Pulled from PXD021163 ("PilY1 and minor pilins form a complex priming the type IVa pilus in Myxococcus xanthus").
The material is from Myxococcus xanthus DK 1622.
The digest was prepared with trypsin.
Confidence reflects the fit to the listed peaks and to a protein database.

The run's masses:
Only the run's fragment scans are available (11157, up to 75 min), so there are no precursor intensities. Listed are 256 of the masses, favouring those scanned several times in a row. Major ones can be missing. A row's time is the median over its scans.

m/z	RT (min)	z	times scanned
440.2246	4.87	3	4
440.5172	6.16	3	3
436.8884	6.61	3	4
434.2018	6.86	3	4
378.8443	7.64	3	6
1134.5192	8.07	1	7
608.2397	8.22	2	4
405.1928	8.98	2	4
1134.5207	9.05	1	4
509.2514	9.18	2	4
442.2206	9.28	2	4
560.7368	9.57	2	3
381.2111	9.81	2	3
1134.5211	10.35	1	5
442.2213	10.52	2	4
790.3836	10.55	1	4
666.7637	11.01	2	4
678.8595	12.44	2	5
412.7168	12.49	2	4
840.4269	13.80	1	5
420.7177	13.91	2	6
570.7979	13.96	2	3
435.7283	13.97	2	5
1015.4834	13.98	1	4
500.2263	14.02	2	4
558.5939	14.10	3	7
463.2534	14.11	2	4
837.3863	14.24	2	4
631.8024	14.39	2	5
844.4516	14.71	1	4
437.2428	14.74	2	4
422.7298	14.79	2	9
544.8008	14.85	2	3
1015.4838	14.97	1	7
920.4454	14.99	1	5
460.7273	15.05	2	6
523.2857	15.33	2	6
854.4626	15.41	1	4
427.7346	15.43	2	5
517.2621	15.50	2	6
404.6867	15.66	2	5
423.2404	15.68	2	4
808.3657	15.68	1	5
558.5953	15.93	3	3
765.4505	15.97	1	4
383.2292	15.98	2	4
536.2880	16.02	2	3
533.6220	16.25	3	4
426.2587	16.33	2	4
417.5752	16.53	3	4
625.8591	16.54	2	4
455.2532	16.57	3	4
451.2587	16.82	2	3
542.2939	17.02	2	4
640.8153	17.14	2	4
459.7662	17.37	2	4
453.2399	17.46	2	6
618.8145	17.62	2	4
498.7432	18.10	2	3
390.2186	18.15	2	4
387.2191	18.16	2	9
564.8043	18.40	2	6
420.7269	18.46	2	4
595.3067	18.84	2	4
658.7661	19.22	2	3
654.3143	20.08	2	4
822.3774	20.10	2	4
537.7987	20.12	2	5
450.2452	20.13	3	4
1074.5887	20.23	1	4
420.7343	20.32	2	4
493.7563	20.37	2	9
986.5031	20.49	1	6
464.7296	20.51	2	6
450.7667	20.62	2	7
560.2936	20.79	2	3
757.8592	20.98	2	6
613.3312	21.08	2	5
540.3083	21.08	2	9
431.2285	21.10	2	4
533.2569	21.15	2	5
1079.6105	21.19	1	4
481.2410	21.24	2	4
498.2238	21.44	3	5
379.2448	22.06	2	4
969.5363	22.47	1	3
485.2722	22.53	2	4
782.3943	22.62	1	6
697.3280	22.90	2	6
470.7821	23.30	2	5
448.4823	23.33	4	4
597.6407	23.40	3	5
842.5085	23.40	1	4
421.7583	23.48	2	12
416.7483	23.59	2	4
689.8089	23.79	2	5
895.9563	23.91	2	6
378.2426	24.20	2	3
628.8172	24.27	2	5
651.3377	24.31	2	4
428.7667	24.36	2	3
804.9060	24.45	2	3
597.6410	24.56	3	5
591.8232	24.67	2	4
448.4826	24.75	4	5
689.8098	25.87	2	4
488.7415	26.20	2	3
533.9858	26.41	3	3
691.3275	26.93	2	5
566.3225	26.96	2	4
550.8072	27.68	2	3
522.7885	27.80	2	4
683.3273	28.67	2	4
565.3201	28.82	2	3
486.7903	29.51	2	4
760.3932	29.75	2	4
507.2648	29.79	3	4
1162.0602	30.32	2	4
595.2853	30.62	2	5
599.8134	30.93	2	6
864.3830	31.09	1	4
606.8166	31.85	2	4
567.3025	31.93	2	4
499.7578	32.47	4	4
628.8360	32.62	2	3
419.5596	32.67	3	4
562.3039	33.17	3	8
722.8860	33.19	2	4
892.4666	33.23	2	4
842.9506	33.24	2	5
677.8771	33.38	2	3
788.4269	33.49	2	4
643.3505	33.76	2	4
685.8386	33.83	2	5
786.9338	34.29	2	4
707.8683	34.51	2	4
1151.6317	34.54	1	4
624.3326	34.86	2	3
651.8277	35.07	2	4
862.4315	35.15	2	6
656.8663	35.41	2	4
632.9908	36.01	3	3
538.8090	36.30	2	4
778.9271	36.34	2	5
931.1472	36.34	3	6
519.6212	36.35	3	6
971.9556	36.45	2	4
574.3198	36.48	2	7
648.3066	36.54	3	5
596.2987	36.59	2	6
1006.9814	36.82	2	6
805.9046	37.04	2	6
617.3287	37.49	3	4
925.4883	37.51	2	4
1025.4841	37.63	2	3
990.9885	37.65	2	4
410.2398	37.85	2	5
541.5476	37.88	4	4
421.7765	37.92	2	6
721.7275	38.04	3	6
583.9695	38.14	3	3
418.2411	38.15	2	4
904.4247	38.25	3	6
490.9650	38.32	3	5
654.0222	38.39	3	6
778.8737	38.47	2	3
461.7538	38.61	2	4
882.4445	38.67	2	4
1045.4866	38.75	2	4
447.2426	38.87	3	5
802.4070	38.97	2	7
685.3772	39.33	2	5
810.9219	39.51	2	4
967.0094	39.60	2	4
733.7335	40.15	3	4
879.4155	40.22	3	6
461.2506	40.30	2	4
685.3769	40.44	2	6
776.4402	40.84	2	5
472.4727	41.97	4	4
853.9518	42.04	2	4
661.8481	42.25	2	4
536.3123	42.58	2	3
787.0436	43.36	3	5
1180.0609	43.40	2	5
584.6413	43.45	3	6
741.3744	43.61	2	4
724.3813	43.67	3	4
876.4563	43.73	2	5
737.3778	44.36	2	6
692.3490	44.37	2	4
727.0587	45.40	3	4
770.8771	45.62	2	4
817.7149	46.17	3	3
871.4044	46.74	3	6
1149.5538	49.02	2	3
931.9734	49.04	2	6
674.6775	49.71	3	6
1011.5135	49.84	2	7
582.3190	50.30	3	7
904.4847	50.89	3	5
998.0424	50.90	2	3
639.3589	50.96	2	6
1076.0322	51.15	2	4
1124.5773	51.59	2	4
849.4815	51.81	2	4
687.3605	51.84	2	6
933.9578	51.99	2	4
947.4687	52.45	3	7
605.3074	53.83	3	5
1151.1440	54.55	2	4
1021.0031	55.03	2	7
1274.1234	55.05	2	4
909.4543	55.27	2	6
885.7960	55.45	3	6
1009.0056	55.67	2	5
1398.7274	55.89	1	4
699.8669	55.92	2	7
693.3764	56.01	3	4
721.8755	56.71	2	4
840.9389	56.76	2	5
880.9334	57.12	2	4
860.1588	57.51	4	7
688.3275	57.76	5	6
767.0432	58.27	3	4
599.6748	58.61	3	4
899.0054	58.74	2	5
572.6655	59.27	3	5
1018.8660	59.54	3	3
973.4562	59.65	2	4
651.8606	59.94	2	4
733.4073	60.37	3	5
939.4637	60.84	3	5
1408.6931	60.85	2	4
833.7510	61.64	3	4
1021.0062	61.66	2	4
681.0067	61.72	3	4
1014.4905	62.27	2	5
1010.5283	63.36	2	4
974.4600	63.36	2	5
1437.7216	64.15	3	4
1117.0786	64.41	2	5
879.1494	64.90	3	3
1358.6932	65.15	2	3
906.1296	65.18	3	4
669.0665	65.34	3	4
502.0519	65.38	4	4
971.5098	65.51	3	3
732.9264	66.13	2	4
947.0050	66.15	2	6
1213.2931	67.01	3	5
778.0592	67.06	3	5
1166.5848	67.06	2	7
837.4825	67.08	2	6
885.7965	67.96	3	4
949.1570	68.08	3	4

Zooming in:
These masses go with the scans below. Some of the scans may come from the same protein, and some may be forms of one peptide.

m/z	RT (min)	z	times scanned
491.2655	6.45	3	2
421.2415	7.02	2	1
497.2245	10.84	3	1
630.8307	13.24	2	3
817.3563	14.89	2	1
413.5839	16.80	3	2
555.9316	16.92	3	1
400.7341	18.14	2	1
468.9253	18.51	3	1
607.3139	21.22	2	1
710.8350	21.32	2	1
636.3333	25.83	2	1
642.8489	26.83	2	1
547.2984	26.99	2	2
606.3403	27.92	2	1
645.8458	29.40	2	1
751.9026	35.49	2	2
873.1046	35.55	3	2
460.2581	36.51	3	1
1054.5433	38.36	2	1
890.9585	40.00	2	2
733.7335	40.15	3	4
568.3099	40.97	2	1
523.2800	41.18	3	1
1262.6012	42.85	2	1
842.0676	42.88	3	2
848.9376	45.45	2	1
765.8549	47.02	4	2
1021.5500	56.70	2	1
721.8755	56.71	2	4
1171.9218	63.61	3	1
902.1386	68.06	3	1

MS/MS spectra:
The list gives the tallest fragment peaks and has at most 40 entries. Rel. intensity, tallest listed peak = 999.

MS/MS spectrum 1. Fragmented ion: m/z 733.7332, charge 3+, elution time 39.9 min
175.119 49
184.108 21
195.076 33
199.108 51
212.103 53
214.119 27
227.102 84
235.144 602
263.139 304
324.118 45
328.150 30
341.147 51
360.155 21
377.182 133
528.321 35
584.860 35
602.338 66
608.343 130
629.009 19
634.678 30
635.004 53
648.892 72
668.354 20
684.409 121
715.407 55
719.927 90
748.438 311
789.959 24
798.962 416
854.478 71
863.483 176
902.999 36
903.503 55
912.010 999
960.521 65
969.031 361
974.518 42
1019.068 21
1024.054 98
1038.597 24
Peptide: YVNPETGAAQLALRPATLASR, 0.99
From: Putative lipoprotein MlpA (mlpA, P38371)
Annotated peaks:
175.119 49 y1+
184.108 21 int NP-CO
195.076 33 ?
199.108 51 int PE-CO
212.103 53 int NP
214.119 27 int VN
227.102 84 int PE
235.144 602 a2+
263.139 304 b2+
324.118 45 ?
328.150 30 int PET
341.147 51 int NPE
360.155 21 b3-NH3+
377.182 133 b3+
528.321 35 y10++
584.860 35 y11++
602.338 66 ?
608.343 130 y18+++
629.009 19 ?
634.678 30 ?
635.004 53 ?
648.892 72 y12++
668.354 20 ?
684.409 121 y13++
715.407 55 y7+
719.927 90 y14++
748.438 311 y15++
789.959 24 y16-H2O++
798.962 416 y16++
854.478 71 y8-NH3+
863.483 176 y17++
902.999 36 y18-H2O++
903.503 55 y18-NH3++
912.010 999 y18++
960.521 65 b19-H2O++
969.031 361 y19++
974.518 42 ?
1019.068 21 ?
1024.054 98 ?
1038.597 24 y10-NH3+

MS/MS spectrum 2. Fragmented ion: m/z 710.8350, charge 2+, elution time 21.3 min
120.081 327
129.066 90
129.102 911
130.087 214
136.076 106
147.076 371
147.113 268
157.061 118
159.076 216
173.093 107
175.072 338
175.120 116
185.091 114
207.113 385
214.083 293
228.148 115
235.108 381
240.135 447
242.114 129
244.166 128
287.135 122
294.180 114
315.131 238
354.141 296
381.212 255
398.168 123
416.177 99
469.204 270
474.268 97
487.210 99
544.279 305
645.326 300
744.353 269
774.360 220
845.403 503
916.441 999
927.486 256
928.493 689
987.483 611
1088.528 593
Peptide: SSGTTAAAETYSFK, 0.99
From: Lipoprotein (MXAN_2883, Q1D8C9)
Annotated peaks:
120.081 327 Imm-F
129.066 90 ?
129.102 911 y1-H2O+
130.087 214 y1-NH3+
136.076 106 Imm-Y
147.076 371 a2+
147.113 268 y1+
157.061 118 b2-H2O+
159.076 216 int GT
173.093 107 int TA
175.072 338 b2+
175.120 116 ?
185.091 114 ?
207.113 385 int SF-CO
214.083 293 b3-H2O+
228.148 115 ?
235.108 381 int SF
240.135 447 ?
242.114 129 ?
244.166 128 ?
287.135 122 ?
294.180 114 y2+
315.131 238 b4-H2O+
354.141 296 ?
381.212 255 y3+
398.168 123 ?
416.177 99 b5-H2O+
469.204 270 ?
474.268 97 ?
487.210 99 b6-H2O+
544.279 305 y4+
645.326 300 y5+
744.353 269 ?
774.360 220 y6+
845.403 503 y7+
916.441 999 y8+
927.486 256 ?
928.493 689 ?
987.483 611 y9+
1088.528 593 y10+

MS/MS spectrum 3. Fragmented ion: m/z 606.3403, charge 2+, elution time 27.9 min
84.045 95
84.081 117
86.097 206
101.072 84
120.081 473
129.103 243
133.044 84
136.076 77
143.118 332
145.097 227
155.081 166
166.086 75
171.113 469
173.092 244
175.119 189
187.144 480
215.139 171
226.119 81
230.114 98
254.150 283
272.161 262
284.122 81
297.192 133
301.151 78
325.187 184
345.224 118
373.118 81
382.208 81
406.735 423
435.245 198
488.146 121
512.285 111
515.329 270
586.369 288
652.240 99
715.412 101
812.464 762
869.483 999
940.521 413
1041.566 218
Peptide: VATAGPEAGLGLR, 0.99
From: Outer membrane protein beta-barrel domain-containing protein (MXAN_1413, Q1DCF3)
Annotated peaks:
84.045 95 Imm-E-H2O
84.081 117 ?
86.097 206 Imm-L/I
101.072 84 ?
120.081 473 ?
129.103 243 ?
133.044 84 ?
136.076 77 ?
143.118 332 a2+
145.097 227 int AT-CO
155.081 166 int GP
166.086 75 ?
171.113 469 b2+
173.092 244 int AT
175.119 189 y1+
187.144 480 ?
215.139 171 ?
226.119 81 int AGP
230.114 98 int TAG
254.150 283 b3-H2O+
272.161 262 b3+
284.122 81 int GPE
297.192 133 ?
301.151 78 int ATAG
325.187 184 b4-H2O+
345.224 118 y3+
373.118 81 ?
382.208 81 b5-H2O+
406.735 423 y8++
435.245 198 y9++
488.146 121 ?
512.285 111 y11-H2O++
515.329 270 y5+
586.369 288 y6+
652.240 99 ?
715.412 101 y7+
812.464 762 y8+
869.483 999 y9+
940.521 413 y10+
1041.566 218 y11+

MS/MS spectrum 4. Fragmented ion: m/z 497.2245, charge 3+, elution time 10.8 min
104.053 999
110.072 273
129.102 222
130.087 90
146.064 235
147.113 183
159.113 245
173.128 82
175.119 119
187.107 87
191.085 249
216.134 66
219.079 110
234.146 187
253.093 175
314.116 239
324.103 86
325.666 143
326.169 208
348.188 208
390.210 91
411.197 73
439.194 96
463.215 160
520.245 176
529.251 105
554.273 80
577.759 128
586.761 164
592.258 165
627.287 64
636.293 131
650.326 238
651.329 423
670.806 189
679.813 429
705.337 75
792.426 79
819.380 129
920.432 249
Peptide: MSVDHTNIEDNSK, 0.99
From: Lipoprotein (MXAN_4184, Q1D4R4)
Annotated peaks:
104.053 999 Imm-M
110.072 273 Imm-H
129.102 222 y1-H2O+
130.087 90 y1-NH3+
146.064 235 ?
147.113 183 y1+
159.113 245 int SV-CO
173.128 82 ?
175.119 119 ?
187.107 87 int SV
191.085 249 a2+
216.134 66 y2-H2O+
219.079 110 b2+
234.146 187 y2+
253.093 175 int DH
314.116 239 ?
324.103 86 ?
325.666 143 ?
326.169 208 ?
348.188 208 y3+
390.210 91 ?
411.197 73 ?
439.194 96 int SVDH
463.215 160 y4+
520.245 176 y9-H2O++
529.251 105 y9++
554.273 80 ?
577.759 128 y10-H2O++
586.761 164 y10++
592.258 165 y5+
627.287 64 y11-H2O++
636.293 131 y11++
650.326 238 ?
651.329 423 ?
670.806 189 y12-H2O++
679.813 429 y12++
705.337 75 y6+
792.426 79 ?
819.380 129 y7+
920.432 249 y8+

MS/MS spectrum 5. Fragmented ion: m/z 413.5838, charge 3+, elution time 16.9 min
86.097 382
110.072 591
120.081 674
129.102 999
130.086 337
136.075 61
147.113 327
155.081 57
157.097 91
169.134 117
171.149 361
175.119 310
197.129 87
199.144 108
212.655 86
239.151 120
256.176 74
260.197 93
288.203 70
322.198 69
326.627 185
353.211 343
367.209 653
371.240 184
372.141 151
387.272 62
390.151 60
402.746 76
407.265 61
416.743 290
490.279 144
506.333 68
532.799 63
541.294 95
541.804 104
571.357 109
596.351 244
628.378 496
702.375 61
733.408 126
Peptide: VRPVSGHVFLK, 0.99
From: Outer membrane beta-barrel domain-containing protein (MXAN_2540, Q1D9B4)
Annotated peaks:
86.097 382 Imm-L/I
110.072 591 Imm-H
120.081 674 b2-NH3++
129.102 999 y1-H2O+
130.086 337 y1-NH3+
136.075 61 ?
147.113 327 y1+
155.081 57 ?
157.097 91 ?
169.134 117 int PV-CO
171.149 361 ?
175.119 310 ?
197.129 87 int PV
199.144 108 ?
212.655 86 ?
239.151 120 b2-NH3+
256.176 74 b2+
260.197 93 y2+
288.203 70 ?
322.198 69 y5++
326.627 185 ?
353.211 343 ?
367.209 653 b7++
371.240 184 ?
372.141 151 ?
387.272 62 ?
390.151 60 ?
402.746 76 ?
407.265 61 y3+
416.743 290 b8++
490.279 144 b9++
506.333 68 y4+
532.799 63 ?
541.294 95 ?
541.804 104 ?
571.357 109 ?
596.351 244 b6+
628.378 496 ?
702.375 61 ?
733.408 126 b7+

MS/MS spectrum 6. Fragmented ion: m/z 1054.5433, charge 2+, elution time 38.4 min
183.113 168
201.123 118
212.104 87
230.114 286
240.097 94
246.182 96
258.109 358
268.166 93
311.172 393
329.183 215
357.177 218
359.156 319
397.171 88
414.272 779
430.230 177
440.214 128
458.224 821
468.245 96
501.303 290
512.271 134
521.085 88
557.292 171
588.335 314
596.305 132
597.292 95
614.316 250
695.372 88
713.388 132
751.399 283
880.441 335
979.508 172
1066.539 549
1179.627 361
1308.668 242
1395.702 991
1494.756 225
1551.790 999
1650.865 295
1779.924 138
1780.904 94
Peptide: VTQEVGVSEISVEYSSPAVK, 0.99
From: DUF2911 domain-containing protein (MXAN_6196, Q1CZ46)
Annotated peaks:
183.113 168 b2-H2O+
201.123 118 b2+
212.104 87 int TQ-H2O
230.114 286 int TQ
240.097 94 int QE-H2O
246.182 96 y2+
258.109 358 int QE
268.166 93 int PAV
311.172 393 b3-H2O+
329.183 215 b3+
357.177 218 int QEV
359.156 319 int TQE
397.171 88 ?
414.272 779 y4+
430.230 177 a4+
440.214 128 b4-H2O+
458.224 821 b4+
468.245 96 ?
501.303 290 y5+
512.271 134 ?
521.085 88 ?
557.292 171 b5+
588.335 314 y6+
596.305 132 b6-H2O+
597.292 95 b6-NH3+
614.316 250 b6+
695.372 88 b7-H2O+
713.388 132 b7+
751.399 283 y7+
880.441 335 y8+
979.508 172 y9+
1066.539 549 y10+
1179.627 361 y11+
1308.668 242 y12+
1395.702 991 y13+
1494.756 225 y14+
1551.790 999 y15+
1650.865 295 y16+
1779.924 138 ?
1780.904 94 ?

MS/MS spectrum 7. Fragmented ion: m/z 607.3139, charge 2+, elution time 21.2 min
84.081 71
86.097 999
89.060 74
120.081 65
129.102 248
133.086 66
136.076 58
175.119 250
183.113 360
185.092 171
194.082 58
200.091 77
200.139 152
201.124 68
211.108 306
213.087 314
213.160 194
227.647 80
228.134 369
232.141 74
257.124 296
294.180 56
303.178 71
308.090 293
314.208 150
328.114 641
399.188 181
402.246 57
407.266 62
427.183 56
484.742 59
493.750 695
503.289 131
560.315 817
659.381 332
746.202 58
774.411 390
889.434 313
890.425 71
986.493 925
Peptide: LNPDDVGTVAGR, 0.99
From: histidine kinase (cheA4, Q1D8X0)
Annotated peaks:
84.081 71 ?
86.097 999 Imm-L/I
89.060 74 ?
120.081 65 ?
129.102 248 ?
133.086 66 ?
136.076 58 ?
175.119 250 y1+
183.113 360 int TV-H2O
185.092 171 int PD-CO
194.082 58 ?
200.091 77 ?
200.139 152 a2+
201.124 68 int TV
211.108 306 b2-NH3+
213.087 314 int PD
213.160 194 ?
227.647 80 ?
228.134 369 b2+
232.141 74 y2+
257.124 296 ?
294.180 56 ?
303.178 71 y3+
308.090 293 ?
314.208 150 ?
328.114 641 int PDD
399.188 181 ?
402.246 57 y4+
407.266 62 ?
427.183 56 int PDDV
484.742 59 y10-H2O++
493.750 695 y10++
503.289 131 y5+
560.315 817 y6+
659.381 332 y7+
746.202 58 ?
774.411 390 y8+
889.434 313 y9+
890.425 71 ?
986.493 925 y10+

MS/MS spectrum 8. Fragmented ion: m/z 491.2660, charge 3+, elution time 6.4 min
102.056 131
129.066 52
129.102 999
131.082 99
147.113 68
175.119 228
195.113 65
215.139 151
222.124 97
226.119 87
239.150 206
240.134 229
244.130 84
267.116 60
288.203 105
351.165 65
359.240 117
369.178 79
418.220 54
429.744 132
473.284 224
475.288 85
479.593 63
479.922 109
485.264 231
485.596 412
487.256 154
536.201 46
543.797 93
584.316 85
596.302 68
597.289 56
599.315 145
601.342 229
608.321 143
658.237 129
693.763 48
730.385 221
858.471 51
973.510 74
Peptide: QKEIDKEQNALR, 0.99
From: Outer membrane protein, OmpH family (MXAN_4727, Q1D384)
Annotated peaks:
102.056 131 Imm-E
129.066 52 ?
129.102 999 ?
131.082 99 ?
147.113 68 ?
175.119 228 y1+
195.113 65 ?
215.139 151 ?
222.124 97 ?
226.119 87 ?
239.150 206 b2-H2O+
240.134 229 b2-NH3+
244.130 84 int DK
267.116 60 ?
288.203 105 y2+
351.165 65 ?
359.240 117 y3+
369.178 79 b3-NH3+
418.220 54 ?
429.744 132 y7++
473.284 224 y4+
475.288 85 ?
479.593 63 ?
479.922 109 ?
485.264 231 prec-H2O+++
485.596 412 prec-NH3+++
487.256 154 y8++
536.201 46 ?
543.797 93 y9++
584.316 85 y5-NH3+
596.302 68 b5-H2O+
597.289 56 b5-NH3+
599.315 145 y10-H2O++
601.342 229 y5+
608.321 143 y10++
658.237 129 ?
693.763 48 ?
730.385 221 y6+
858.471 51 ?
973.510 74 y8+

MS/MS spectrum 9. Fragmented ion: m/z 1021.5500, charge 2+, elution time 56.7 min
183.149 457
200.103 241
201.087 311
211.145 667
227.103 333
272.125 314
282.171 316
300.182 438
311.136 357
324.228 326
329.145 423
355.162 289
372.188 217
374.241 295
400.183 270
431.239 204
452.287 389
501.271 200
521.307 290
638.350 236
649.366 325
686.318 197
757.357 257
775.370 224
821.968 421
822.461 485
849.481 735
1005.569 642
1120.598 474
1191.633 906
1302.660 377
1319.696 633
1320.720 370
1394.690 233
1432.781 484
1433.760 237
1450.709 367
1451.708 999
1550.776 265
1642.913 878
Peptide: AEAGAPLLQADGVSIQFGGLK, 0.99
From: Branched chain amino acid ABC transporter, ATP-binding protein (livG, Q1CXU4)
Annotated peaks:
183.149 457 int PL-CO
200.103 241 int QA
201.087 311 b2+
211.145 667 int PL
227.103 333 ?
272.125 314 b3+
282.171 316 ?
300.182 438 ?
311.136 357 b4-H2O+
324.228 326 int PLL
329.145 423 b4+
355.162 289 ?
372.188 217 a5+
374.241 295 y4+
400.183 270 b5+
431.239 204 ?
452.287 389 int PLLQ
501.271 200 ?
521.307 290 y5+
638.350 236 int PLLQAD
649.366 325 y6+
686.318 197 ?
757.357 257 ?
775.370 224 ?
821.968 421 y16++
822.461 485 ?
849.481 735 y8+
1005.569 642 y10+
1120.598 474 y11+
1191.633 906 y12+
1302.660 377 y13-NH3+
1319.696 633 y13+
1320.720 370 ?
1394.690 233 ?
1432.781 484 y14+
1433.760 237 ?
1450.709 367 ?
1451.708 999 ?
1550.776 265 ?
1642.913 878 y16+

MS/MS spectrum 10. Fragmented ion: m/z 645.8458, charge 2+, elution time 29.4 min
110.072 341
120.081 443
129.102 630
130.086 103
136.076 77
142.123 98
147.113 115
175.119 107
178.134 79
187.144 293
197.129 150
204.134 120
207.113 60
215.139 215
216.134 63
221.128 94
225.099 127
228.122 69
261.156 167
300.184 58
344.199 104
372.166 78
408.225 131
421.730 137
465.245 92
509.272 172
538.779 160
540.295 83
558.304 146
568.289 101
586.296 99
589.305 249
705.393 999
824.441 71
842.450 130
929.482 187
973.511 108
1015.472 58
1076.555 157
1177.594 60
Peptide: ITFSHPVTFGGK, 0.99
From: DUF2911 domain-containing protein (MXAN_6196, Q1CZ46)
Annotated peaks:
110.072 341 Imm-H
120.081 443 Imm-F
129.102 630 y1-H2O+
130.086 103 y1-NH3+
136.076 77 ?
142.123 98 ?
147.113 115 y1+
175.119 107 ?
178.134 79 ?
187.144 293 a2+
197.129 150 b2-H2O+
204.134 120 y2+
207.113 60 ?
215.139 215 b2+
216.134 63 ?
221.128 94 ?
225.099 127 int SH
228.122 69 ?
261.156 167 y3+
300.184 58 ?
344.199 104 b3-H2O+
372.166 78 int FSH
408.225 131 y4+
421.730 137 y8++
465.245 92 y9++
509.272 172 y5+
538.779 160 y10++
540.295 83 ?
558.304 146 a5+
568.289 101 b5-H2O+
586.296 99 b5+
589.305 249 y11++
705.393 999 y7+
824.441 71 y8-H2O+
842.450 130 y8+
929.482 187 y9+
973.511 108 ?
1015.472 58 ?
1076.555 157 y10+
1177.594 60 y11+

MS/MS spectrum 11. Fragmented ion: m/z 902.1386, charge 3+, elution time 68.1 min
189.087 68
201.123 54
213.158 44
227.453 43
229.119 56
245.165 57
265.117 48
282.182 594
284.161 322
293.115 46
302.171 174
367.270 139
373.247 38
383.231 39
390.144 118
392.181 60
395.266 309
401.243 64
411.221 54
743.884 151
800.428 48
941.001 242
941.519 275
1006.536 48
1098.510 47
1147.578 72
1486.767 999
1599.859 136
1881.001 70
Peptide: TSIVEYMPALLPIEDADISKELEK, 0.90
From: Dihydrolipoyl dehydrogenase (lpdA, Q1D4M9)
Annotated peaks:
189.087 68 b2+
201.123 54 int SI
213.158 44 int IV
227.453 43 ?
229.119 56 int VE
245.165 57 ?
265.117 48 int EY-CO
282.182 594 int PAL
284.161 322 b3-H2O+
293.115 46 int EY
302.171 174 b3+
367.270 139 ?
373.247 38 ?
383.231 39 b4-H2O+
390.144 118 ?
392.181 60 int VEY
395.266 309 int PALL
401.243 64 b4+
411.221 54 ?
743.884 151 y13++
800.428 48 y14++
941.001 242 y17++
941.519 275 ?
1006.536 48 y18++
1098.510 47 ?
1147.578 72 y10+
1486.767 999 y13+
1599.859 136 y14+
1881.001 70 y17+

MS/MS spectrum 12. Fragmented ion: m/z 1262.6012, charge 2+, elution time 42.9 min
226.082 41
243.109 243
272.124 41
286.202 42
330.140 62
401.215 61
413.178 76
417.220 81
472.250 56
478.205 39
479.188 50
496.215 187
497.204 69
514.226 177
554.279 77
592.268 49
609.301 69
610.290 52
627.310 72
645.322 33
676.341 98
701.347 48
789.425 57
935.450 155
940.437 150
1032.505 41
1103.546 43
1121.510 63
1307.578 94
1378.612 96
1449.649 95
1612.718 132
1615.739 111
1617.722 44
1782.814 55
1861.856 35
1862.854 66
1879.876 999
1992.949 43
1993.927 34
Peptide: NQSTTIPGLYAAGEADYAFHGANR, 0.99
From: succinate dehydrogenase (sdhA, Q1D6J1)
Annotated peaks:
226.082 41 b2-NH3+
243.109 243 b2+
272.124 41 ?
286.202 42 ?
330.140 62 b3+
401.215 61 ?
413.178 76 b4-H2O+
417.220 81 y4+
472.250 56 ?
478.205 39 ?
479.188 50 ?
496.215 187 ?
497.204 69 int DYAF
514.226 177 b5-H2O+
554.279 77 y5+
592.268 49 ?
609.301 69 ?
610.290 52 ?
627.310 72 b6-H2O+
645.322 33 b6+
676.341 98 ?
701.347 48 y6+
789.425 57 ?
935.450 155 y8+
940.437 150 y18++
1032.505 41 ?
1103.546 43 ?
1121.510 63 y10+
1307.578 94 y12+
1378.612 96 y13+
1449.649 95 y14+
1612.718 132 y15+
1615.739 111 ?
1617.722 44 ?
1782.814 55 y17+
1861.856 35 y18-H2O+
1862.854 66 y18-NH3+
1879.876 999 y18+
1992.949 43 y19+
1993.927 34 ?

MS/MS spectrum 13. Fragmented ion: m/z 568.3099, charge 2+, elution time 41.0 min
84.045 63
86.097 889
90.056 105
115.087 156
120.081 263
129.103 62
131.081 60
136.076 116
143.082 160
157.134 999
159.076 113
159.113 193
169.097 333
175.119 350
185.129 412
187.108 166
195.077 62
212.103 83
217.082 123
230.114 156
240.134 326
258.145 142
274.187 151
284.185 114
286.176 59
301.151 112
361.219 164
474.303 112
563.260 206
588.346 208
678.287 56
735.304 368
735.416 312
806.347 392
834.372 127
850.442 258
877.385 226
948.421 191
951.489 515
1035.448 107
Peptide: ALTDFNLSVR, 0.99
From: Branched chain amino acid ABC transporter, ATP-binding protein (livG, Q1CXU4)
Annotated peaks:
84.045 63 ?
86.097 889 Imm-L/I
90.056 105 ?
115.087 156 ?
120.081 263 Imm-F
129.103 62 ?
131.081 60 ?
136.076 116 ?
143.082 160 ?
157.134 999 a2+
159.076 113 ?
159.113 193 ?
169.097 333 ?
175.119 350 y1+
185.129 412 b2+
187.108 166 ?
195.077 62 ?
212.103 83 ?
217.082 123 int TD
230.114 156 ?
240.134 326 ?
258.145 142 ?
274.187 151 y2+
284.185 114 ?
286.176 59 b3+
301.151 112 ?
361.219 164 y3+
474.303 112 y4+
563.260 206 ?
588.346 208 y5+
678.287 56 ?
735.304 368 ?
735.416 312 y6+
806.347 392 ?
834.372 127 ?
850.442 258 y7+
877.385 226 ?
948.421 191 ?
951.489 515 y8+
1035.448 107 ?
Likely interfering peptide: VSAAAGDC[+57.0215]EVR, 2+, precursor 567.77. Ions: b2+ 187.11, b3+ 258.15, y4+ 563.26, y5+ 678.29, y6+ 735.30, y7+ 806.35, y8+ 877.39, y9+ 948.42, y10+ 1035.45

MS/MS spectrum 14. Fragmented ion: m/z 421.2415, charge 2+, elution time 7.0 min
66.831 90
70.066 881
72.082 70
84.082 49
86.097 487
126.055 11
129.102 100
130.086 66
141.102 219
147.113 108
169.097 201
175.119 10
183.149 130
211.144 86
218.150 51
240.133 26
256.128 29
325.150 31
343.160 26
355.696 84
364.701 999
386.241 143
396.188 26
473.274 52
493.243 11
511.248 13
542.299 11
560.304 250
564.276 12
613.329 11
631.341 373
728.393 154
Peptide: LPASSPAAK, 0.99
From: DUF2911 domain-containing protein (MXAN_6196, Q1CZ46)
Annotated peaks:
66.831 90 ?
70.066 881 Imm-P
72.082 70 ?
84.082 49 Imm-K-NH3
86.097 487 Imm-L/I
126.055 11 ?
129.102 100 y1-H2O+
130.086 66 y1-NH3+
141.102 219 int PA-CO
147.113 108 y1+
169.097 201 int PA
175.119 10 ?
183.149 130 a2+
211.144 86 b2+
218.150 51 y2+
240.133 26 int PAA
256.128 29 int PAS
325.150 31 ?
343.160 26 int PASS
355.696 84 y8-H2O++
364.701 999 y8++
386.241 143 y4+
396.188 26 ?
473.274 52 y5+
493.243 11 ?
511.248 13 int PASSPA
542.299 11 ?
560.304 250 y6+
564.276 12 ?
613.329 11 y7-H2O+
631.341 373 y7+
728.393 154 y8+

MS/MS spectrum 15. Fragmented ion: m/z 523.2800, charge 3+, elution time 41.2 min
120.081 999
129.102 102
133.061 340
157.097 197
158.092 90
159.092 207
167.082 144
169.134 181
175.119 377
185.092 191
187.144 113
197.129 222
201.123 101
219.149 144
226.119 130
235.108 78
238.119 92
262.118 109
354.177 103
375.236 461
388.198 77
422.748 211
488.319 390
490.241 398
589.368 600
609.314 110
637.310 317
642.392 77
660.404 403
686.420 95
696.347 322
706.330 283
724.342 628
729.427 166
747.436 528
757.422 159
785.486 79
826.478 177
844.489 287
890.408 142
Peptide: GRFEFSPSATLSLR, 0.99
From: Outer membrane beta-barrel domain-containing protein (MXAN_2540, Q1D9B4)
Annotated peaks:
120.081 999 Imm-F
129.102 102 ?
133.061 340 ?
157.097 197 int SP-CO
158.092 90 y1-NH3+
159.092 207 ?
167.082 144 int SP-H2O
169.134 181 ?
175.119 377 y1+
185.092 191 int SP
187.144 113 ?
197.129 222 ?
201.123 101 int LS
219.149 144 ?
226.119 130 ?
235.108 78 int FS
238.119 92 ?
262.118 109 ?
354.177 103 ?
375.236 461 y3+
388.198 77 ?
422.748 211 y8++
488.319 390 y4+
490.241 398 b4+
589.368 600 y5+
609.314 110 a5+
637.310 317 b5+
642.392 77 y6-H2O+
660.404 403 y6+
686.420 95 ?
696.347 322 a6+
706.330 283 b6-H2O+
724.342 628 b6+
729.427 166 y7-H2O+
747.436 528 y7+
757.422 159 ?
785.486 79 ?
826.478 177 y8-H2O+
844.489 287 y8+
890.408 142 b8-H2O+

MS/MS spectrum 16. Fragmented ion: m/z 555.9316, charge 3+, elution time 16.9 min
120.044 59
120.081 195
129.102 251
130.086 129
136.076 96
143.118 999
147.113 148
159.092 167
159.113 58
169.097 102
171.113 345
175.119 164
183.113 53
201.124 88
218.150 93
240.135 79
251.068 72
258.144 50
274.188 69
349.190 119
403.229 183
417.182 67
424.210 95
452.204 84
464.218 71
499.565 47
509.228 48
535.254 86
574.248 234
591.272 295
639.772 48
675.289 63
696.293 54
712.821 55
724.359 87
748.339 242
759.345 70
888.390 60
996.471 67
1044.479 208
Peptide: AVAGWHGVESHADMAK, 0.99
From: Thioredoxin family protein (MXAN_3703, Q1D634)
Annotated peaks:
120.044 59 ?
120.081 195 ?
129.102 251 y1-H2O+
130.086 129 y1-NH3+
136.076 96 ?
143.118 999 a2+
147.113 148 y1+
159.092 167 Imm-W
159.113 58 ?
169.097 102 ?
171.113 345 b2+
175.119 164 ?
183.113 53 ?
201.124 88 y2-NH3+
218.150 93 y2+
240.135 79 ?
251.068 72 ?
258.144 50 ?
274.188 69 ?
349.190 119 y3+
403.229 183 ?
417.182 67 ?
424.210 95 ?
452.204 84 int AGWH
464.218 71 y4+
499.565 47 ?
509.228 48 ?
535.254 86 y5+
574.248 234 ?
591.272 295 y11++
639.772 48 ?
675.289 63 ?
696.293 54 ?
712.821 55 y13++
724.359 87 ?
748.339 242 y14++
759.345 70 y7+
888.390 60 y8+
996.471 67 ?
1044.479 208 y10+

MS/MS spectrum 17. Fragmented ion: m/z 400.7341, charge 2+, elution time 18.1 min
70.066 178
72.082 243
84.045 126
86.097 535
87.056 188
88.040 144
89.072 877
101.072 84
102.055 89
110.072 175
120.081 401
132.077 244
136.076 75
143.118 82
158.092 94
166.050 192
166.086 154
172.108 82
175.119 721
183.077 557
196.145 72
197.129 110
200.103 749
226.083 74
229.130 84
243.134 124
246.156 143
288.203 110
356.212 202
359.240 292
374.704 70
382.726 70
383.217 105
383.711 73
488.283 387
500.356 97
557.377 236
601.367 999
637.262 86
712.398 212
Peptide: AQLELAR, 0.99
From: Efflux transporter, RND family, MFP subunit (MXAN_4175, Q1D4S3)
Annotated peaks:
70.066 178 ?
72.082 243 ?
84.045 126 Imm-E-H2O
86.097 535 Imm-L/I
87.056 188 ?
88.040 144 ?
89.072 877 ?
101.072 84 Imm-Q
102.055 89 Imm-E
110.072 175 ?
120.081 401 ?
132.077 244 ?
136.076 75 ?
143.118 82 ?
158.092 94 y1-NH3+
166.050 192 ?
166.086 154 ?
172.108 82 a2+
175.119 721 y1+
183.077 557 b2-NH3+
196.145 72 ?
197.129 110 ?
200.103 749 b2+
226.083 74 ?
229.130 84 y2-NH3+
243.134 124 int LE
246.156 143 y2+
288.203 110 ?
356.212 202 y6-H2O++
359.240 292 y3+
374.704 70 ?
382.726 70 ?
383.217 105 ?
383.711 73 ?
488.283 387 y4+
500.356 97 ?
557.377 236 ?
601.367 999 y5+
637.262 86 ?
712.398 212 y6-NH3+

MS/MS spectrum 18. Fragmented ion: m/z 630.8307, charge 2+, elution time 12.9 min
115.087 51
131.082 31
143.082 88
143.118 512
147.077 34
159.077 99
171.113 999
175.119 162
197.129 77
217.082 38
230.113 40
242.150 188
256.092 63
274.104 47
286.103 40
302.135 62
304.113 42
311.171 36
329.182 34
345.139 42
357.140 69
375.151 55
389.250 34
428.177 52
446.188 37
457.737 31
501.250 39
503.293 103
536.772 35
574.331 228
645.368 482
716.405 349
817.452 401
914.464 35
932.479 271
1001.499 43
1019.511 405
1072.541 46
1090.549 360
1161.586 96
Peptide: VAASDTAAANTIR, 0.99
From: Putative lipoprotein MlpA (mlpA, P38371)
Annotated peaks:
115.087 51 int AA-CO
131.082 31 int AS-CO
143.082 88 int AA
143.118 512 a2+
147.077 34 ?
159.077 99 int AS
171.113 999 b2+
175.119 162 y1+
197.129 77 ?
217.082 38 int DT
230.113 40 int AAS
242.150 188 b3+
256.092 63 int ASD-H2O
274.104 47 int ASD
286.103 40 int SDT-H2O
302.135 62 ?
304.113 42 int SDT
311.171 36 b4-H2O+
329.182 34 b4+
345.139 42 int AASD
357.140 69 ?
375.151 55 int ASDT
389.250 34 y3+
428.177 52 ?
446.188 37 ?
457.737 31 y9-H2O++
501.250 39 y10-H2O++
503.293 103 y4+
536.772 35 y11-H2O++
574.331 228 y5+
645.368 482 y6+
716.405 349 y7+
817.452 401 y8+
914.464 35 y9-H2O+
932.479 271 y9+
1001.499 43 y10-H2O+
1019.511 405 y10+
1072.541 46 y11-H2O+
1090.549 360 y11+
1161.586 96 y12+

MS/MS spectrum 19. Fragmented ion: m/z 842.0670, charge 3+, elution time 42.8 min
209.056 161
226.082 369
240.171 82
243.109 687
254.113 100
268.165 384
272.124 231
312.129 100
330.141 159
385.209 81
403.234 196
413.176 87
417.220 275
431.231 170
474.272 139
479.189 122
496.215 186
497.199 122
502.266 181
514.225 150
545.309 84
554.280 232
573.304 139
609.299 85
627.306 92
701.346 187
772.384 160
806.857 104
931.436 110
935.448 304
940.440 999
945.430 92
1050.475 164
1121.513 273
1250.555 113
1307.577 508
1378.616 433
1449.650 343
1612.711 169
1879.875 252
Same neutral mass as scan 12, at another charge and at about the same time. Recurring here: that scan's y8+, y10+, y12+, y13+, y14+, y15+, y18+ and y18++.
Peptide: NQSTTIPGLYAAGEADYAFHGANR, 0.99
From: succinate dehydrogenase (sdhA, Q1D6J1)
Annotated peaks:
209.056 161 ?
226.082 369 b2-NH3+
240.171 82 ?
243.109 687 b2+
254.113 100 ?
268.165 384 int IPG
272.124 231 ?
312.129 100 b3-H2O+
330.141 159 b3+
385.209 81 ?
403.234 196 ?
413.176 87 b4-H2O+
417.220 275 y4+
431.231 170 int PGLY
474.272 139 ?
479.189 122 ?
496.215 186 ?
497.199 122 int DYAF
502.266 181 int PGLYA
514.225 150 b5-H2O+
545.309 84 ?
554.280 232 y5+
573.304 139 int PGLYAA
609.299 85 ?
627.306 92 b6-H2O+
701.346 187 y6+
772.384 160 y7+
806.857 104 y15++
931.436 110 y18-H2O++
935.448 304 y8+
940.440 999 y18++
945.430 92 ?
1050.475 164 y9+
1121.513 273 y10+
1250.555 113 y11+
1307.577 508 y12+
1378.616 433 y13+
1449.650 343 y14+
1612.711 169 y15+
1879.875 252 y18+

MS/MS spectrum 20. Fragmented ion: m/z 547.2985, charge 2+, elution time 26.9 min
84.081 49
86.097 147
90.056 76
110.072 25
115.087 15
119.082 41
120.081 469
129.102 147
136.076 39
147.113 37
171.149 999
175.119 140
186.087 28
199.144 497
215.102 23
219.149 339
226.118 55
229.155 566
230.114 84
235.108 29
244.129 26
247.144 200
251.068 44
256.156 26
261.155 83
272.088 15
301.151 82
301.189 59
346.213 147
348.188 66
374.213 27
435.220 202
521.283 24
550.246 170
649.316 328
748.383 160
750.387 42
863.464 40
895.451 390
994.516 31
Peptide: VVFVVDSSNK, 0.99
From: Efflux transporter, RND family, MFP subunit (MXAN_4175, Q1D4S3)
Annotated peaks:
84.081 49 Imm-K-NH3
86.097 147 ?
90.056 76 ?
110.072 25 ?
115.087 15 ?
119.082 41 ?
120.081 469 Imm-F
129.102 147 y1-H2O+
136.076 39 ?
147.113 37 y1+
171.149 999 a2+
175.119 140 ?
186.087 28 ?
199.144 497 b2+
215.102 23 int VD
219.149 339 int VF-CO
226.118 55 ?
229.155 566 ?
230.114 84 ?
235.108 29 ?
244.129 26 y2-NH3+
247.144 200 int VF
251.068 44 ?
256.156 26 ?
261.155 83 y2+
272.088 15 ?
301.151 82 ?
301.189 59 ?
346.213 147 b3+
348.188 66 y3+
374.213 27 ?
435.220 202 y4+
521.283 24 ?
550.246 170 y5+
649.316 328 y6+
748.383 160 y7+
750.387 42 ?
863.464 40 ?
895.451 390 y8+
994.516 31 y9+

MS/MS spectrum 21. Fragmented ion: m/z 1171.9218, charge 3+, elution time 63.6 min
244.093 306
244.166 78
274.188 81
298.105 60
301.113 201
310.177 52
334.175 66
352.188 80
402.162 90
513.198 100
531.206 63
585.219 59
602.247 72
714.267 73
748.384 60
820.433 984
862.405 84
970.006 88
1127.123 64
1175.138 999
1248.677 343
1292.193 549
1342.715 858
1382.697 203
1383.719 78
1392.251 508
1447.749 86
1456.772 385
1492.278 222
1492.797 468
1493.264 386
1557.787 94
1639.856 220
Peptide: NEGTEAEVTSFPITVALDTRPPNVLPGMSSEVR, 0.90
From: Efflux transporter, RND family, MFP subunit (MXAN_4175, Q1D4S3)
Annotated peaks:
244.093 306 b2+
244.166 78 ?
274.188 81 y2+
298.105 60 ?
301.113 201 b3+
310.177 52 ?
334.175 66 ?
352.188 80 ?
402.162 90 b4+
513.198 100 b5-H2O+
531.206 63 b5+
585.219 59 b6-NH3+
602.247 72 b6+
714.267 73 b7-NH3+
748.384 60 ?
820.433 984 y15++
862.405 84 y8+
970.006 88 y18++
1127.123 64 ?
1175.138 999 y22++
1248.677 343 y23++
1292.193 549 y24++
1342.715 858 y25++
1382.697 203 y13+
1383.719 78 y26-NH3++
1392.251 508 y26++
1447.749 86 y27-H2O++
1456.772 385 y27++
1492.278 222 y28++
1492.797 468 ?
1493.264 386 ?
1557.787 94 ?
1639.856 220 y15+

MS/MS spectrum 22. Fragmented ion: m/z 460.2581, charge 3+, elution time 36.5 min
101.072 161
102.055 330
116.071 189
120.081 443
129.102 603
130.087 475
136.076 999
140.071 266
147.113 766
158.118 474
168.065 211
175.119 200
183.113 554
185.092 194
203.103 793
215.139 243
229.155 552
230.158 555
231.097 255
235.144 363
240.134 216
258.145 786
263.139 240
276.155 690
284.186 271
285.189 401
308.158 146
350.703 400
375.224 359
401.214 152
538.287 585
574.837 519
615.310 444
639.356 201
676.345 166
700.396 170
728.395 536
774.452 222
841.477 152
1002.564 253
Peptide: TELRDLIYVEK, 0.99
From: Outer membrane beta-barrel domain-containing protein (MXAN_2540, Q1D9B4)
Annotated peaks:
101.072 161 ?
102.055 330 Imm-E
116.071 189 ?
120.081 443 ?
129.102 603 y1-H2O+
130.087 475 y1-NH3+
136.076 999 Imm-Y
140.071 266 ?
147.113 766 y1+
158.118 474 ?
168.065 211 ?
175.119 200 ?
183.113 554 ?
185.092 194 ?
203.103 793 a2+
215.139 243 ?
229.155 552 ?
230.158 555 ?
231.097 255 b2+
235.144 363 int YV-CO
240.134 216 ?
258.145 786 y2-H2O+
263.139 240 int YV
276.155 690 y2+
284.186 271 ?
285.189 401 ?
308.158 146 b5++
350.703 400 ?
375.224 359 y3+
401.214 152 ?
538.287 585 y4+
574.837 519 y9++
615.310 444 b5+
639.356 201 y10++
676.345 166 ?
700.396 170 a6+
728.395 536 b6+
774.452 222 ?
841.477 152 b7+
1002.564 253 ?

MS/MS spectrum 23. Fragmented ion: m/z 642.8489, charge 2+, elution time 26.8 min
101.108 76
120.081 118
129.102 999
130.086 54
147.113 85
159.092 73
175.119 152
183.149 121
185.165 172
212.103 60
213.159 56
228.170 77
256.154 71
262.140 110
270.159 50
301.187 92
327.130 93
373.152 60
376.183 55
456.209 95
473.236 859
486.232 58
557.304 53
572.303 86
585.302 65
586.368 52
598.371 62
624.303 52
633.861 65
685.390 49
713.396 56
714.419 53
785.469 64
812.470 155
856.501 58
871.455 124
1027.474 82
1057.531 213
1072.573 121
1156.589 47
Peptide: KVWGELVPNDK, 0.99
From: DUF2911 domain-containing protein (MXAN_6196, Q1CZ46)
Annotated peaks:
101.108 76 a1+
120.081 118 ?
129.102 999 y1-H2O+
130.086 54 y1-NH3+
147.113 85 y1+
159.092 73 Imm-W
175.119 152 ?
183.149 121 ?
185.165 172 int LV-CO
212.103 60 int PN
213.159 56 int LV
228.170 77 b2+
256.154 71 ?
262.140 110 y2+
270.159 50 ?
301.187 92 ?
327.130 93 int PND
373.152 60 int WGE
376.183 55 y3+
456.209 95 y4-NH3+
473.236 859 y4+
486.232 58 int WGEL
557.304 53 ?
572.303 86 y5+
585.302 65 ?
586.368 52 ?
598.371 62 ?
624.303 52 ?
633.861 65 ?
685.390 49 y6+
713.396 56 b6+
714.419 53 ?
785.469 64 ?
812.470 155 b7+
856.501 58 ?
871.455 124 y8+
1027.474 82 ?
1057.531 213 y9+
1072.573 121 ?
1156.589 47 y10+

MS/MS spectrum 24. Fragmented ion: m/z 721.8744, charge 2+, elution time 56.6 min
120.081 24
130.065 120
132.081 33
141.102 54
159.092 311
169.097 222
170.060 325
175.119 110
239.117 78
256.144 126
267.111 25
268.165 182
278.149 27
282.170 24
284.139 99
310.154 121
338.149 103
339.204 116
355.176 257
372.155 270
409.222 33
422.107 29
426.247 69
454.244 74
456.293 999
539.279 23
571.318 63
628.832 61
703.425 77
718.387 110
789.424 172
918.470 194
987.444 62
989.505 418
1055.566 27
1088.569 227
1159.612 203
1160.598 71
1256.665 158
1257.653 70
Peptide: WPAVAEAFDPALR, 0.99
From: Phytase (MXAN_5326, Q1D1J7)
Annotated peaks:
120.081 24 Imm-F
130.065 120 ?
132.081 33 ?
141.102 54 int PA-CO
159.092 311 Imm-W
169.097 222 int PA
170.060 325 ?
175.119 110 y1+
239.117 78 ?
256.144 126 a2+
267.111 25 ?
268.165 182 int PAV
278.149 27 ?
282.170 24 ?
284.139 99 b2+
310.154 121 ?
338.149 103 ?
339.204 116 int PAVA
355.176 257 b3+
372.155 270 ?
409.222 33 ?
422.107 29 ?
426.247 69 a4+
454.244 74 b4+
456.293 999 y4+
539.279 23 int PAVAEA
571.318 63 y5+
628.832 61 y12++
703.425 77 ?
718.387 110 y6+
789.424 172 y7+
918.470 194 y8+
987.444 62 b9+
989.505 418 y9+
1055.566 27 ?
1088.569 227 y10+
1159.612 203 y11+
1160.598 71 ?
1256.665 158 y12+
1257.653 70 ?

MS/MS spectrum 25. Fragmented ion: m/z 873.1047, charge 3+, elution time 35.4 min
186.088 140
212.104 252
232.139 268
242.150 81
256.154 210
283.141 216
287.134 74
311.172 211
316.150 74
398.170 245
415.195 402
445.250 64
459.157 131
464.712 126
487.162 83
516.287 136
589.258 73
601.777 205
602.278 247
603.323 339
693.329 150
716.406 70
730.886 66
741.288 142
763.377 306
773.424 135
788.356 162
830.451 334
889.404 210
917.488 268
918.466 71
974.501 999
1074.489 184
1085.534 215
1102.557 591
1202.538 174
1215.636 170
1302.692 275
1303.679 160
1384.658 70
Peptide: YPAAADAGATGQQLSIQGSGGLSANVGR, 0.99
From: Phytase (MXAN_5326, Q1D1J7)
Annotated peaks:
186.088 140 int GQ
212.104 252 ?
232.139 268 y2+
242.150 81 int QL
256.154 210 ?
283.141 216 ?
287.134 74 int TGQ
311.172 211 int PAAA
316.150 74 ?
398.170 245 ?
415.195 402 int TGQQ
445.250 64 y4+
459.157 131 ?
464.712 126 ?
487.162 83 ?
516.287 136 y5+
589.258 73 b6+
601.777 205 ?
602.278 247 ?
603.323 339 y6+
693.329 150 ?
716.406 70 y7+
730.886 66 ?
741.288 142 ?
763.377 306 ?
773.424 135 y8+
788.356 162 b9+
830.451 334 y9+
889.404 210 b10+
917.488 268 y10+
918.466 71 ?
974.501 999 y11+
1074.489 184 b12+
1085.534 215 y12-NH3+
1102.557 591 y12+
1202.538 174 b13+
1215.636 170 y13+
1302.692 275 y14+
1303.679 160 ?
1384.658 70 b15-H2O+

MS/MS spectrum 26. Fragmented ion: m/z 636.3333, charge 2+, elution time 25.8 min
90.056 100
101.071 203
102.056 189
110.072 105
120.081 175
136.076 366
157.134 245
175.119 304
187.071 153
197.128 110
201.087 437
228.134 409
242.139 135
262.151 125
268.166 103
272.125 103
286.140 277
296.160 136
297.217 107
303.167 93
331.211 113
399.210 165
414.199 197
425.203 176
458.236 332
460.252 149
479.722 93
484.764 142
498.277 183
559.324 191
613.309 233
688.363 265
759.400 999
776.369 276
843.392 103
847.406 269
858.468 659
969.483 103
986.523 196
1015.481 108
Peptide: ADVQVAEVEVGR, 0.99
From: Efflux transporter, RND family, MFP subunit (MXAN_4175, Q1D4S3)
Annotated peaks:
90.056 100 ?
101.071 203 Imm-Q
102.056 189 Imm-E
110.072 105 ?
120.081 175 ?
136.076 366 ?
157.134 245 ?
175.119 304 y1+
187.071 153 b2+
197.128 110 ?
201.087 437 int AE
228.134 409 int VQ
242.139 135 ?
262.151 125 ?
268.166 103 ?
272.125 103 ?
286.140 277 b3+
296.160 136 ?
297.217 107 ?
303.167 93 ?
331.211 113 y3+
399.210 165 ?
414.199 197 b4+
425.203 176 ?
458.236 332 ?
460.252 149 y4+
479.722 93 ?
484.764 142 y9-H2O++
498.277 183 ?
559.324 191 y5+
613.309 233 ?
688.363 265 y6+
759.400 999 y7+
776.369 276 ?
843.392 103 ?
847.406 269 ?
858.468 659 y8+
969.483 103 ?
986.523 196 y9+
1015.481 108 ?

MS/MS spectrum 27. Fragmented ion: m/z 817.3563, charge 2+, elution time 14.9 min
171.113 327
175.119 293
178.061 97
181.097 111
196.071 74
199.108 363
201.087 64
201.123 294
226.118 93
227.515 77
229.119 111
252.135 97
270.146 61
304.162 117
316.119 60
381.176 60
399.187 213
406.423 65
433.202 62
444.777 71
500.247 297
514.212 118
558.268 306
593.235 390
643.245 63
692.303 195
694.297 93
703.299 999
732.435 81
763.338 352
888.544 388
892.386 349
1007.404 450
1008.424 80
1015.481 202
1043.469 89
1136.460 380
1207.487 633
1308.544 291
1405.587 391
Peptide: VEPTAEDEAVC[+57.0215]EER, 0.99
From: Lipoprotein (MXAN_1050, Q1DDG2)
Annotated peaks:
171.113 327 int AV
175.119 293 y1+
178.061 97 ?
181.097 111 int PT-H2O
196.071 74 ?
199.108 363 int PT
201.087 64 int AE
201.123 294 a2+
226.118 93 ?
227.515 77 ?
229.119 111 b2+
252.135 97 int PTA-H2O
270.146 61 int PTA
304.162 117 y2+
316.119 60 ?
381.176 60 ?
399.187 213 int EPTA
406.423 65 ?
433.202 62 y3+
444.777 71 ?
500.247 297 ?
514.212 118 int PTAED
558.268 306 ?
593.235 390 y4+
643.245 63 ?
692.303 195 y5+
694.297 93 y12-H2O++
703.299 999 y12++
732.435 81 ?
763.338 352 y6+
888.544 388 ?
892.386 349 y7+
1007.404 450 y8+
1008.424 80 ?
1015.481 202 ?
1043.469 89 ?
1136.460 380 y9+
1207.487 633 y10+
1308.544 291 y11+
1405.587 391 y12+

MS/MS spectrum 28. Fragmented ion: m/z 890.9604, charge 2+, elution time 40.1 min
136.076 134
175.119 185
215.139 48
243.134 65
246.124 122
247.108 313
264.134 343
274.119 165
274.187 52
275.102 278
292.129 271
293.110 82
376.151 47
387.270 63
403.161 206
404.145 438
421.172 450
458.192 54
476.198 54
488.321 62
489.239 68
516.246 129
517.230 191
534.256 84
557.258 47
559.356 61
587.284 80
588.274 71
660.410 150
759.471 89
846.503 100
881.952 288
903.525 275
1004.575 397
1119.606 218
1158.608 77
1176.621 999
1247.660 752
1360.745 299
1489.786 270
Peptide: QYELAGDTGSVTATLVR, 0.99
From: Phytase (MXAN_5326, Q1D1J7)
Annotated peaks:
136.076 134 Imm-Y
175.119 185 y1+
215.139 48 int TL
243.134 65 int EL
246.124 122 ?
247.108 313 ?
264.134 343 a2+
274.119 165 b2-H2O+
274.187 52 y2+
275.102 278 b2-NH3+
292.129 271 b2+
293.110 82 ?
376.151 47 ?
387.270 63 y3+
403.161 206 b3-H2O+
404.145 438 b3-NH3+
421.172 450 b3+
458.192 54 ?
476.198 54 ?
488.321 62 y4+
489.239 68 ?
516.246 129 b4-H2O+
517.230 191 b4-NH3+
534.256 84 b4+
557.258 47 ?
559.356 61 y5+
587.284 80 b5-H2O+
588.274 71 ?
660.410 150 y6+
759.471 89 y7+
846.503 100 y8+
881.952 288 prec-H2O++
903.525 275 y9+
1004.575 397 y10+
1119.606 218 y11+
1158.608 77 y12-H2O+
1176.621 999 y12+
1247.660 752 y13+
1360.745 299 y14+
1489.786 270 y15+

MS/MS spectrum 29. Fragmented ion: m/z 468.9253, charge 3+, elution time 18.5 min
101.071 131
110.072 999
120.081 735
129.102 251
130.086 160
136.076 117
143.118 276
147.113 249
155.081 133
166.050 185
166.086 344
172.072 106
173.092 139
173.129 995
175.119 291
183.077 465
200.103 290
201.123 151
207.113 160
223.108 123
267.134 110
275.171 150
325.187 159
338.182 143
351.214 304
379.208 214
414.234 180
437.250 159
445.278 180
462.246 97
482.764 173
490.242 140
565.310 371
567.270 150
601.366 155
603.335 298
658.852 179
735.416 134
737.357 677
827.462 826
Peptide: AQGALHPEGVGLGAK, 0.99
From: Branched chain amino acid ABC transporter, ATP-binding protein (livG, Q1CXU4)
Annotated peaks:
101.071 131 Imm-Q
110.072 999 Imm-H
120.081 735 ?
129.102 251 y1-H2O+
130.086 160 y1-NH3+
136.076 117 ?
143.118 276 ?
147.113 249 y1+
155.081 133 ?
166.050 185 ?
166.086 344 ?
172.072 106 ?
173.092 139 ?
173.129 995 ?
175.119 291 ?
183.077 465 b2-NH3+
200.103 290 b2+
201.123 151 y2-NH3+
207.113 160 ?
223.108 123 ?
267.134 110 ?
275.171 150 y3+
325.187 159 ?
338.182 143 b7++
351.214 304 ?
379.208 214 int GALH
414.234 180 y9++
437.250 159 ?
445.278 180 y5+
462.246 97 ?
482.764 173 y10++
490.242 140 ?
565.310 371 ?
567.270 150 ?
601.366 155 y7+
603.335 298 y13++
658.852 179 y14-NH3++
735.416 134 ?
737.357 677 ?
827.462 826 y9+

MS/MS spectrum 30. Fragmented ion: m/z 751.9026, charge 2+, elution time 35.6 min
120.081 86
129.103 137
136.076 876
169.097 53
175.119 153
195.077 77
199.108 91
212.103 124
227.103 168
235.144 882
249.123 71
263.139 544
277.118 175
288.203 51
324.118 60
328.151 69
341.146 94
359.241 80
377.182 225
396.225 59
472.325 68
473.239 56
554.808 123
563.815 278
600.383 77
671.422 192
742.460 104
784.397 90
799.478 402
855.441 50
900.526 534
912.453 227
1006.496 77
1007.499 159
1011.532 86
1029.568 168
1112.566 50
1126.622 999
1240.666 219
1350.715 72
Relative to scan 1, this peptide measures about 696.39 Da lighter. Shared peaks include scan 1's b2+, b3+ and y1+. Moved by the same mass, divided by the ion's charge: scan 1's y18++ to 563.82 (y11++ here).
Peptide: YVNPETGAAQLALR, 0.99
From: Putative lipoprotein MlpA (mlpA, P38371)
Annotated peaks:
120.081 86 ?
129.103 137 ?
136.076 876 Imm-Y
169.097 53 ?
175.119 153 y1+
195.077 77 ?
199.108 91 int PE-CO
212.103 124 int NP
227.103 168 int PE
235.144 882 a2+
249.123 71 ?
263.139 544 b2+
277.118 175 ?
288.203 51 y2+
324.118 60 ?
328.151 69 int PET
341.146 94 int NPE
359.241 80 y3+
377.182 225 b3+
396.225 59 ?
472.325 68 y4+
473.239 56 ?
554.808 123 y11-H2O++
563.815 278 y11++
600.383 77 y5+
671.422 192 y6+
742.460 104 y7+
784.397 90 ?
799.478 402 y8+
855.441 50 ?
900.526 534 y9+
912.453 227 ?
1006.496 77 ?
1007.499 159 ?
1011.532 86 ?
1029.568 168 y10+
1112.566 50 ?
1126.622 999 y11+
1240.666 219 y12+
1350.715 72 ?

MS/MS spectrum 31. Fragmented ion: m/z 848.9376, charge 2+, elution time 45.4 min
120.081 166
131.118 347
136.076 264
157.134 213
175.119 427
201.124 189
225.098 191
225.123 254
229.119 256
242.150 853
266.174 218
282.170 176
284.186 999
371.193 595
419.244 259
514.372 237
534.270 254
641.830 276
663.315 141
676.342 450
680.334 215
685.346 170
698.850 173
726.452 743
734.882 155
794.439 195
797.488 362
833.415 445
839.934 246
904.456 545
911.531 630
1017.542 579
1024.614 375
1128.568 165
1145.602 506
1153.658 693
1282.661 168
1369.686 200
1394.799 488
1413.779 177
Peptide: EVVSHQLAGIEDLMR, 0.99
From: Uncharacterized protein (BHS09_28535, A0AAE6KUP2)
Annotated peaks:
120.081 166 ?
131.118 347 ?
136.076 264 ?
157.134 213 ?
175.119 427 y1+
201.124 189 a2+
225.098 191 int SH
225.123 254 ?
229.119 256 b2+
242.150 853 int QL
266.174 218 ?
282.170 176 ?
284.186 999 ?
371.193 595 int AGIE
419.244 259 y3+
514.372 237 ?
534.270 254 y4+
641.830 276 y11++
663.315 141 y5+
676.342 450 y12-H2O++
680.334 215 b6+
685.346 170 y12++
698.850 173 ?
726.452 743 ?
734.882 155 y13++
794.439 195 ?
797.488 362 ?
833.415 445 y7+
839.934 246 prec-H2O++
904.456 545 y8+
911.531 630 ?
1017.542 579 y9+
1024.614 375 ?
1128.568 165 y10-NH3+
1145.602 506 y10+
1153.658 693 ?
1282.661 168 y11+
1369.686 200 y12+
1394.799 488 ?
1413.779 177 ?

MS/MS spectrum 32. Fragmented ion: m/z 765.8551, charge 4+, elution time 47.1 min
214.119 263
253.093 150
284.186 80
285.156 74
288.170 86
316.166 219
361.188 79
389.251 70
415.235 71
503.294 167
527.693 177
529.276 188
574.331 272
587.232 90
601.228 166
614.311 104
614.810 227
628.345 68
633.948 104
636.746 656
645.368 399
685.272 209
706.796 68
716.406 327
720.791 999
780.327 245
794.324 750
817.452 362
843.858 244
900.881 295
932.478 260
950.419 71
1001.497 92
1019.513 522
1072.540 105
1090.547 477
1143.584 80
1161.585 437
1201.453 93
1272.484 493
Against scan 18, the neutral mass is about 1799.74 Da heavier. Shared peaks include that scan's y5+, y6+, y7+, y8+, y9+, y10+, y11+ and y12+.
Peptide: DHGFC[+57.0215]HANDFAPAFVNVAASDTAAANTIR, 0.99
From: Putative lipoprotein MlpA (mlpA, P38371)
Annotated peaks:
214.119 263 int VN
253.093 150 b2+
284.186 80 ?
285.156 74 int NVA
288.170 86 ?
316.166 219 int FAP
361.188 79 int FVN
389.251 70 y3+
415.235 71 int PAFV
503.294 167 y4+
527.693 177 b9++
529.276 188 int PAFVN
574.331 272 y5+
587.232 90 ?
601.228 166 b10++
614.311 104 ?
614.810 227 ?
628.345 68 y6-NH3+
633.948 104 b17+++
636.746 656 b11++
645.368 399 y6+
685.272 209 b12++
706.796 68 ?
716.406 327 y7+
720.791 999 b13++
780.327 245 ?
794.324 750 b14++
817.452 362 y8+
843.858 244 b15++
900.881 295 b16++
932.478 260 y9+
950.419 71 b17++
1001.497 92 y10-H2O+
1019.513 522 y10+
1072.540 105 y11-H2O+
1090.547 477 y11+
1143.584 80 y12-H2O+
1161.585 437 y12+
1201.453 93 b10+
1272.484 493 b11+

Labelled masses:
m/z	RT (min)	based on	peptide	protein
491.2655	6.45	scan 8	QKEIDKEQNALR	Outer membrane protein, OmpH family (Q1D384)
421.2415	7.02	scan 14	LPASSPAAK	DUF2911 domain-containing protein (Q1CZ46)
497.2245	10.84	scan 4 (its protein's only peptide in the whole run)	MSVDHTNIEDNSK	Lipoprotein (Q1D4R4) (rests on one peptide)
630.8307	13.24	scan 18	VAASDTAAANTIR	mlpA
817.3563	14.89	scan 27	VEPTAEDEAVC[+57.0215]EER	Lipoprotein (Q1DDG2)
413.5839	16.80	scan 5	VRPVSGHVFLK	Outer membrane beta-barrel domain-containing protein (Q1D9B4)
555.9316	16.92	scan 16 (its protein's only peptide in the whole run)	AVAGWHGVESHADMAK	Thioredoxin family protein (Q1D634) (rests on one peptide)
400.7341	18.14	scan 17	AQLELAR	Efflux transporter, RND family, MFP subunit (Q1D4S3)
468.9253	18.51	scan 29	AQGALHPEGVGLGAK	livG
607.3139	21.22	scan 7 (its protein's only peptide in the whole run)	LNPDDVGTVAGR	cheA4 (rests on one peptide)
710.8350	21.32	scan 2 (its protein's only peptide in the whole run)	SSGTTAAAETYSFK	Lipoprotein (Q1D8C9) (rests on one peptide)
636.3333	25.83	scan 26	ADVQVAEVEVGR	Efflux transporter, RND family, MFP subunit (Q1D4S3)
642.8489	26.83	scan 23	KVWGELVPNDK	DUF2911 domain-containing protein (Q1CZ46)
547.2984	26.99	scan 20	VVFVVDSSNK	Efflux transporter, RND family, MFP subunit (Q1D4S3)
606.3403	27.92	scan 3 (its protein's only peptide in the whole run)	VATAGPEAGLGLR	Outer membrane protein beta-barrel domain-containing protein (Q1DCF3) (rests on one peptide)
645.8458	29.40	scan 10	ITFSHPVTFGGK	DUF2911 domain-containing protein (Q1CZ46)
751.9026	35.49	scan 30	YVNPETGAAQLALR	mlpA
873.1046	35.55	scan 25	YPAAADAGATGQQLSIQGSGGLSANVGR	Phytase (Q1D1J7)
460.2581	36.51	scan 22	TELRDLIYVEK	Outer membrane beta-barrel domain-containing protein (Q1D9B4)
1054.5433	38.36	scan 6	VTQEVGVSEISVEYSSPAVK	DUF2911 domain-containing protein (Q1CZ46)
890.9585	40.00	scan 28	QYELAGDTGSVTATLVR	Phytase (Q1D1J7)
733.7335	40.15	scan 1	YVNPETGAAQLALRPATLASR	mlpA
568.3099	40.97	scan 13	ALTDFNLSVR	livG
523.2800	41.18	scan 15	GRFEFSPSATLSLR	Outer membrane beta-barrel domain-containing protein (Q1D9B4)
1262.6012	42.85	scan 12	NQSTTIPGLYAAGEADYAFHGANR	sdhA
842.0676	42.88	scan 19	NQSTTIPGLYAAGEADYAFHGANR	sdhA
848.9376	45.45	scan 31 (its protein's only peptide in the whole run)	EVVSHQLAGIEDLMR	Uncharacterized protein (A0AAE6KUP2) (rests on one peptide)
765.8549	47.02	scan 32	DHGFC[+57.0215]HANDFAPAFVNVAASDTAAANTIR	mlpA
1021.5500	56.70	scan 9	AEAGAPLLQADGVSIQFGGLK	livG
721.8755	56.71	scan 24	WPAVAEAFDPALR	Phytase (Q1D1J7)
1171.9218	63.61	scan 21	NEGTEAEVTSFPITVALDTRPPNVLPGMSSEVR	Efflux transporter, RND family, MFP subunit (Q1D4S3)
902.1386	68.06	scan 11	TSIVEYMPALLPIEDADISKELEK	lpdA

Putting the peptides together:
- Scans 1, 18, 30 and 32: 4 peptides of Putative lipoprotein MlpA (mlpA, P38371). These scans cover residues 72-92 and 116-144 of its 236 residues.
- Scans 5, 15 and 22: 3 peptides of Outer membrane beta-barrel domain-containing protein (MXAN_2540, Q1D9B4). These scans cover residues 47-57, 59-72 and 219-229 of its 256 residues.
- Scans 6, 10, 14 and 23: 4 peptides of DUF2911 domain-containing protein (MXAN_6196, Q1CZ46). These scans cover residues 30-58, 61-71 and 83-94 of its 285 residues.
- Scans 9, 13 and 29: 3 peptides of Branched chain amino acid ABC transporter, ATP-binding protein (livG, Q1CXU4). These scans cover residues 10-40 and 118-132 of its 294 residues.
- Scans 17, 20, 21 and 26: 4 peptides of Efflux transporter, RND family, MFP subunit (MXAN_4175, Q1D4S3). These scans cover residues 111-129, 269-301 and 349-358 of its 419 residues.
- Scans 24, 25 and 28: 3 peptides of Phytase (MXAN_5326, Q1D1J7). These scans cover residues 171-187, 219-246 and 334-346 of its 416 residues.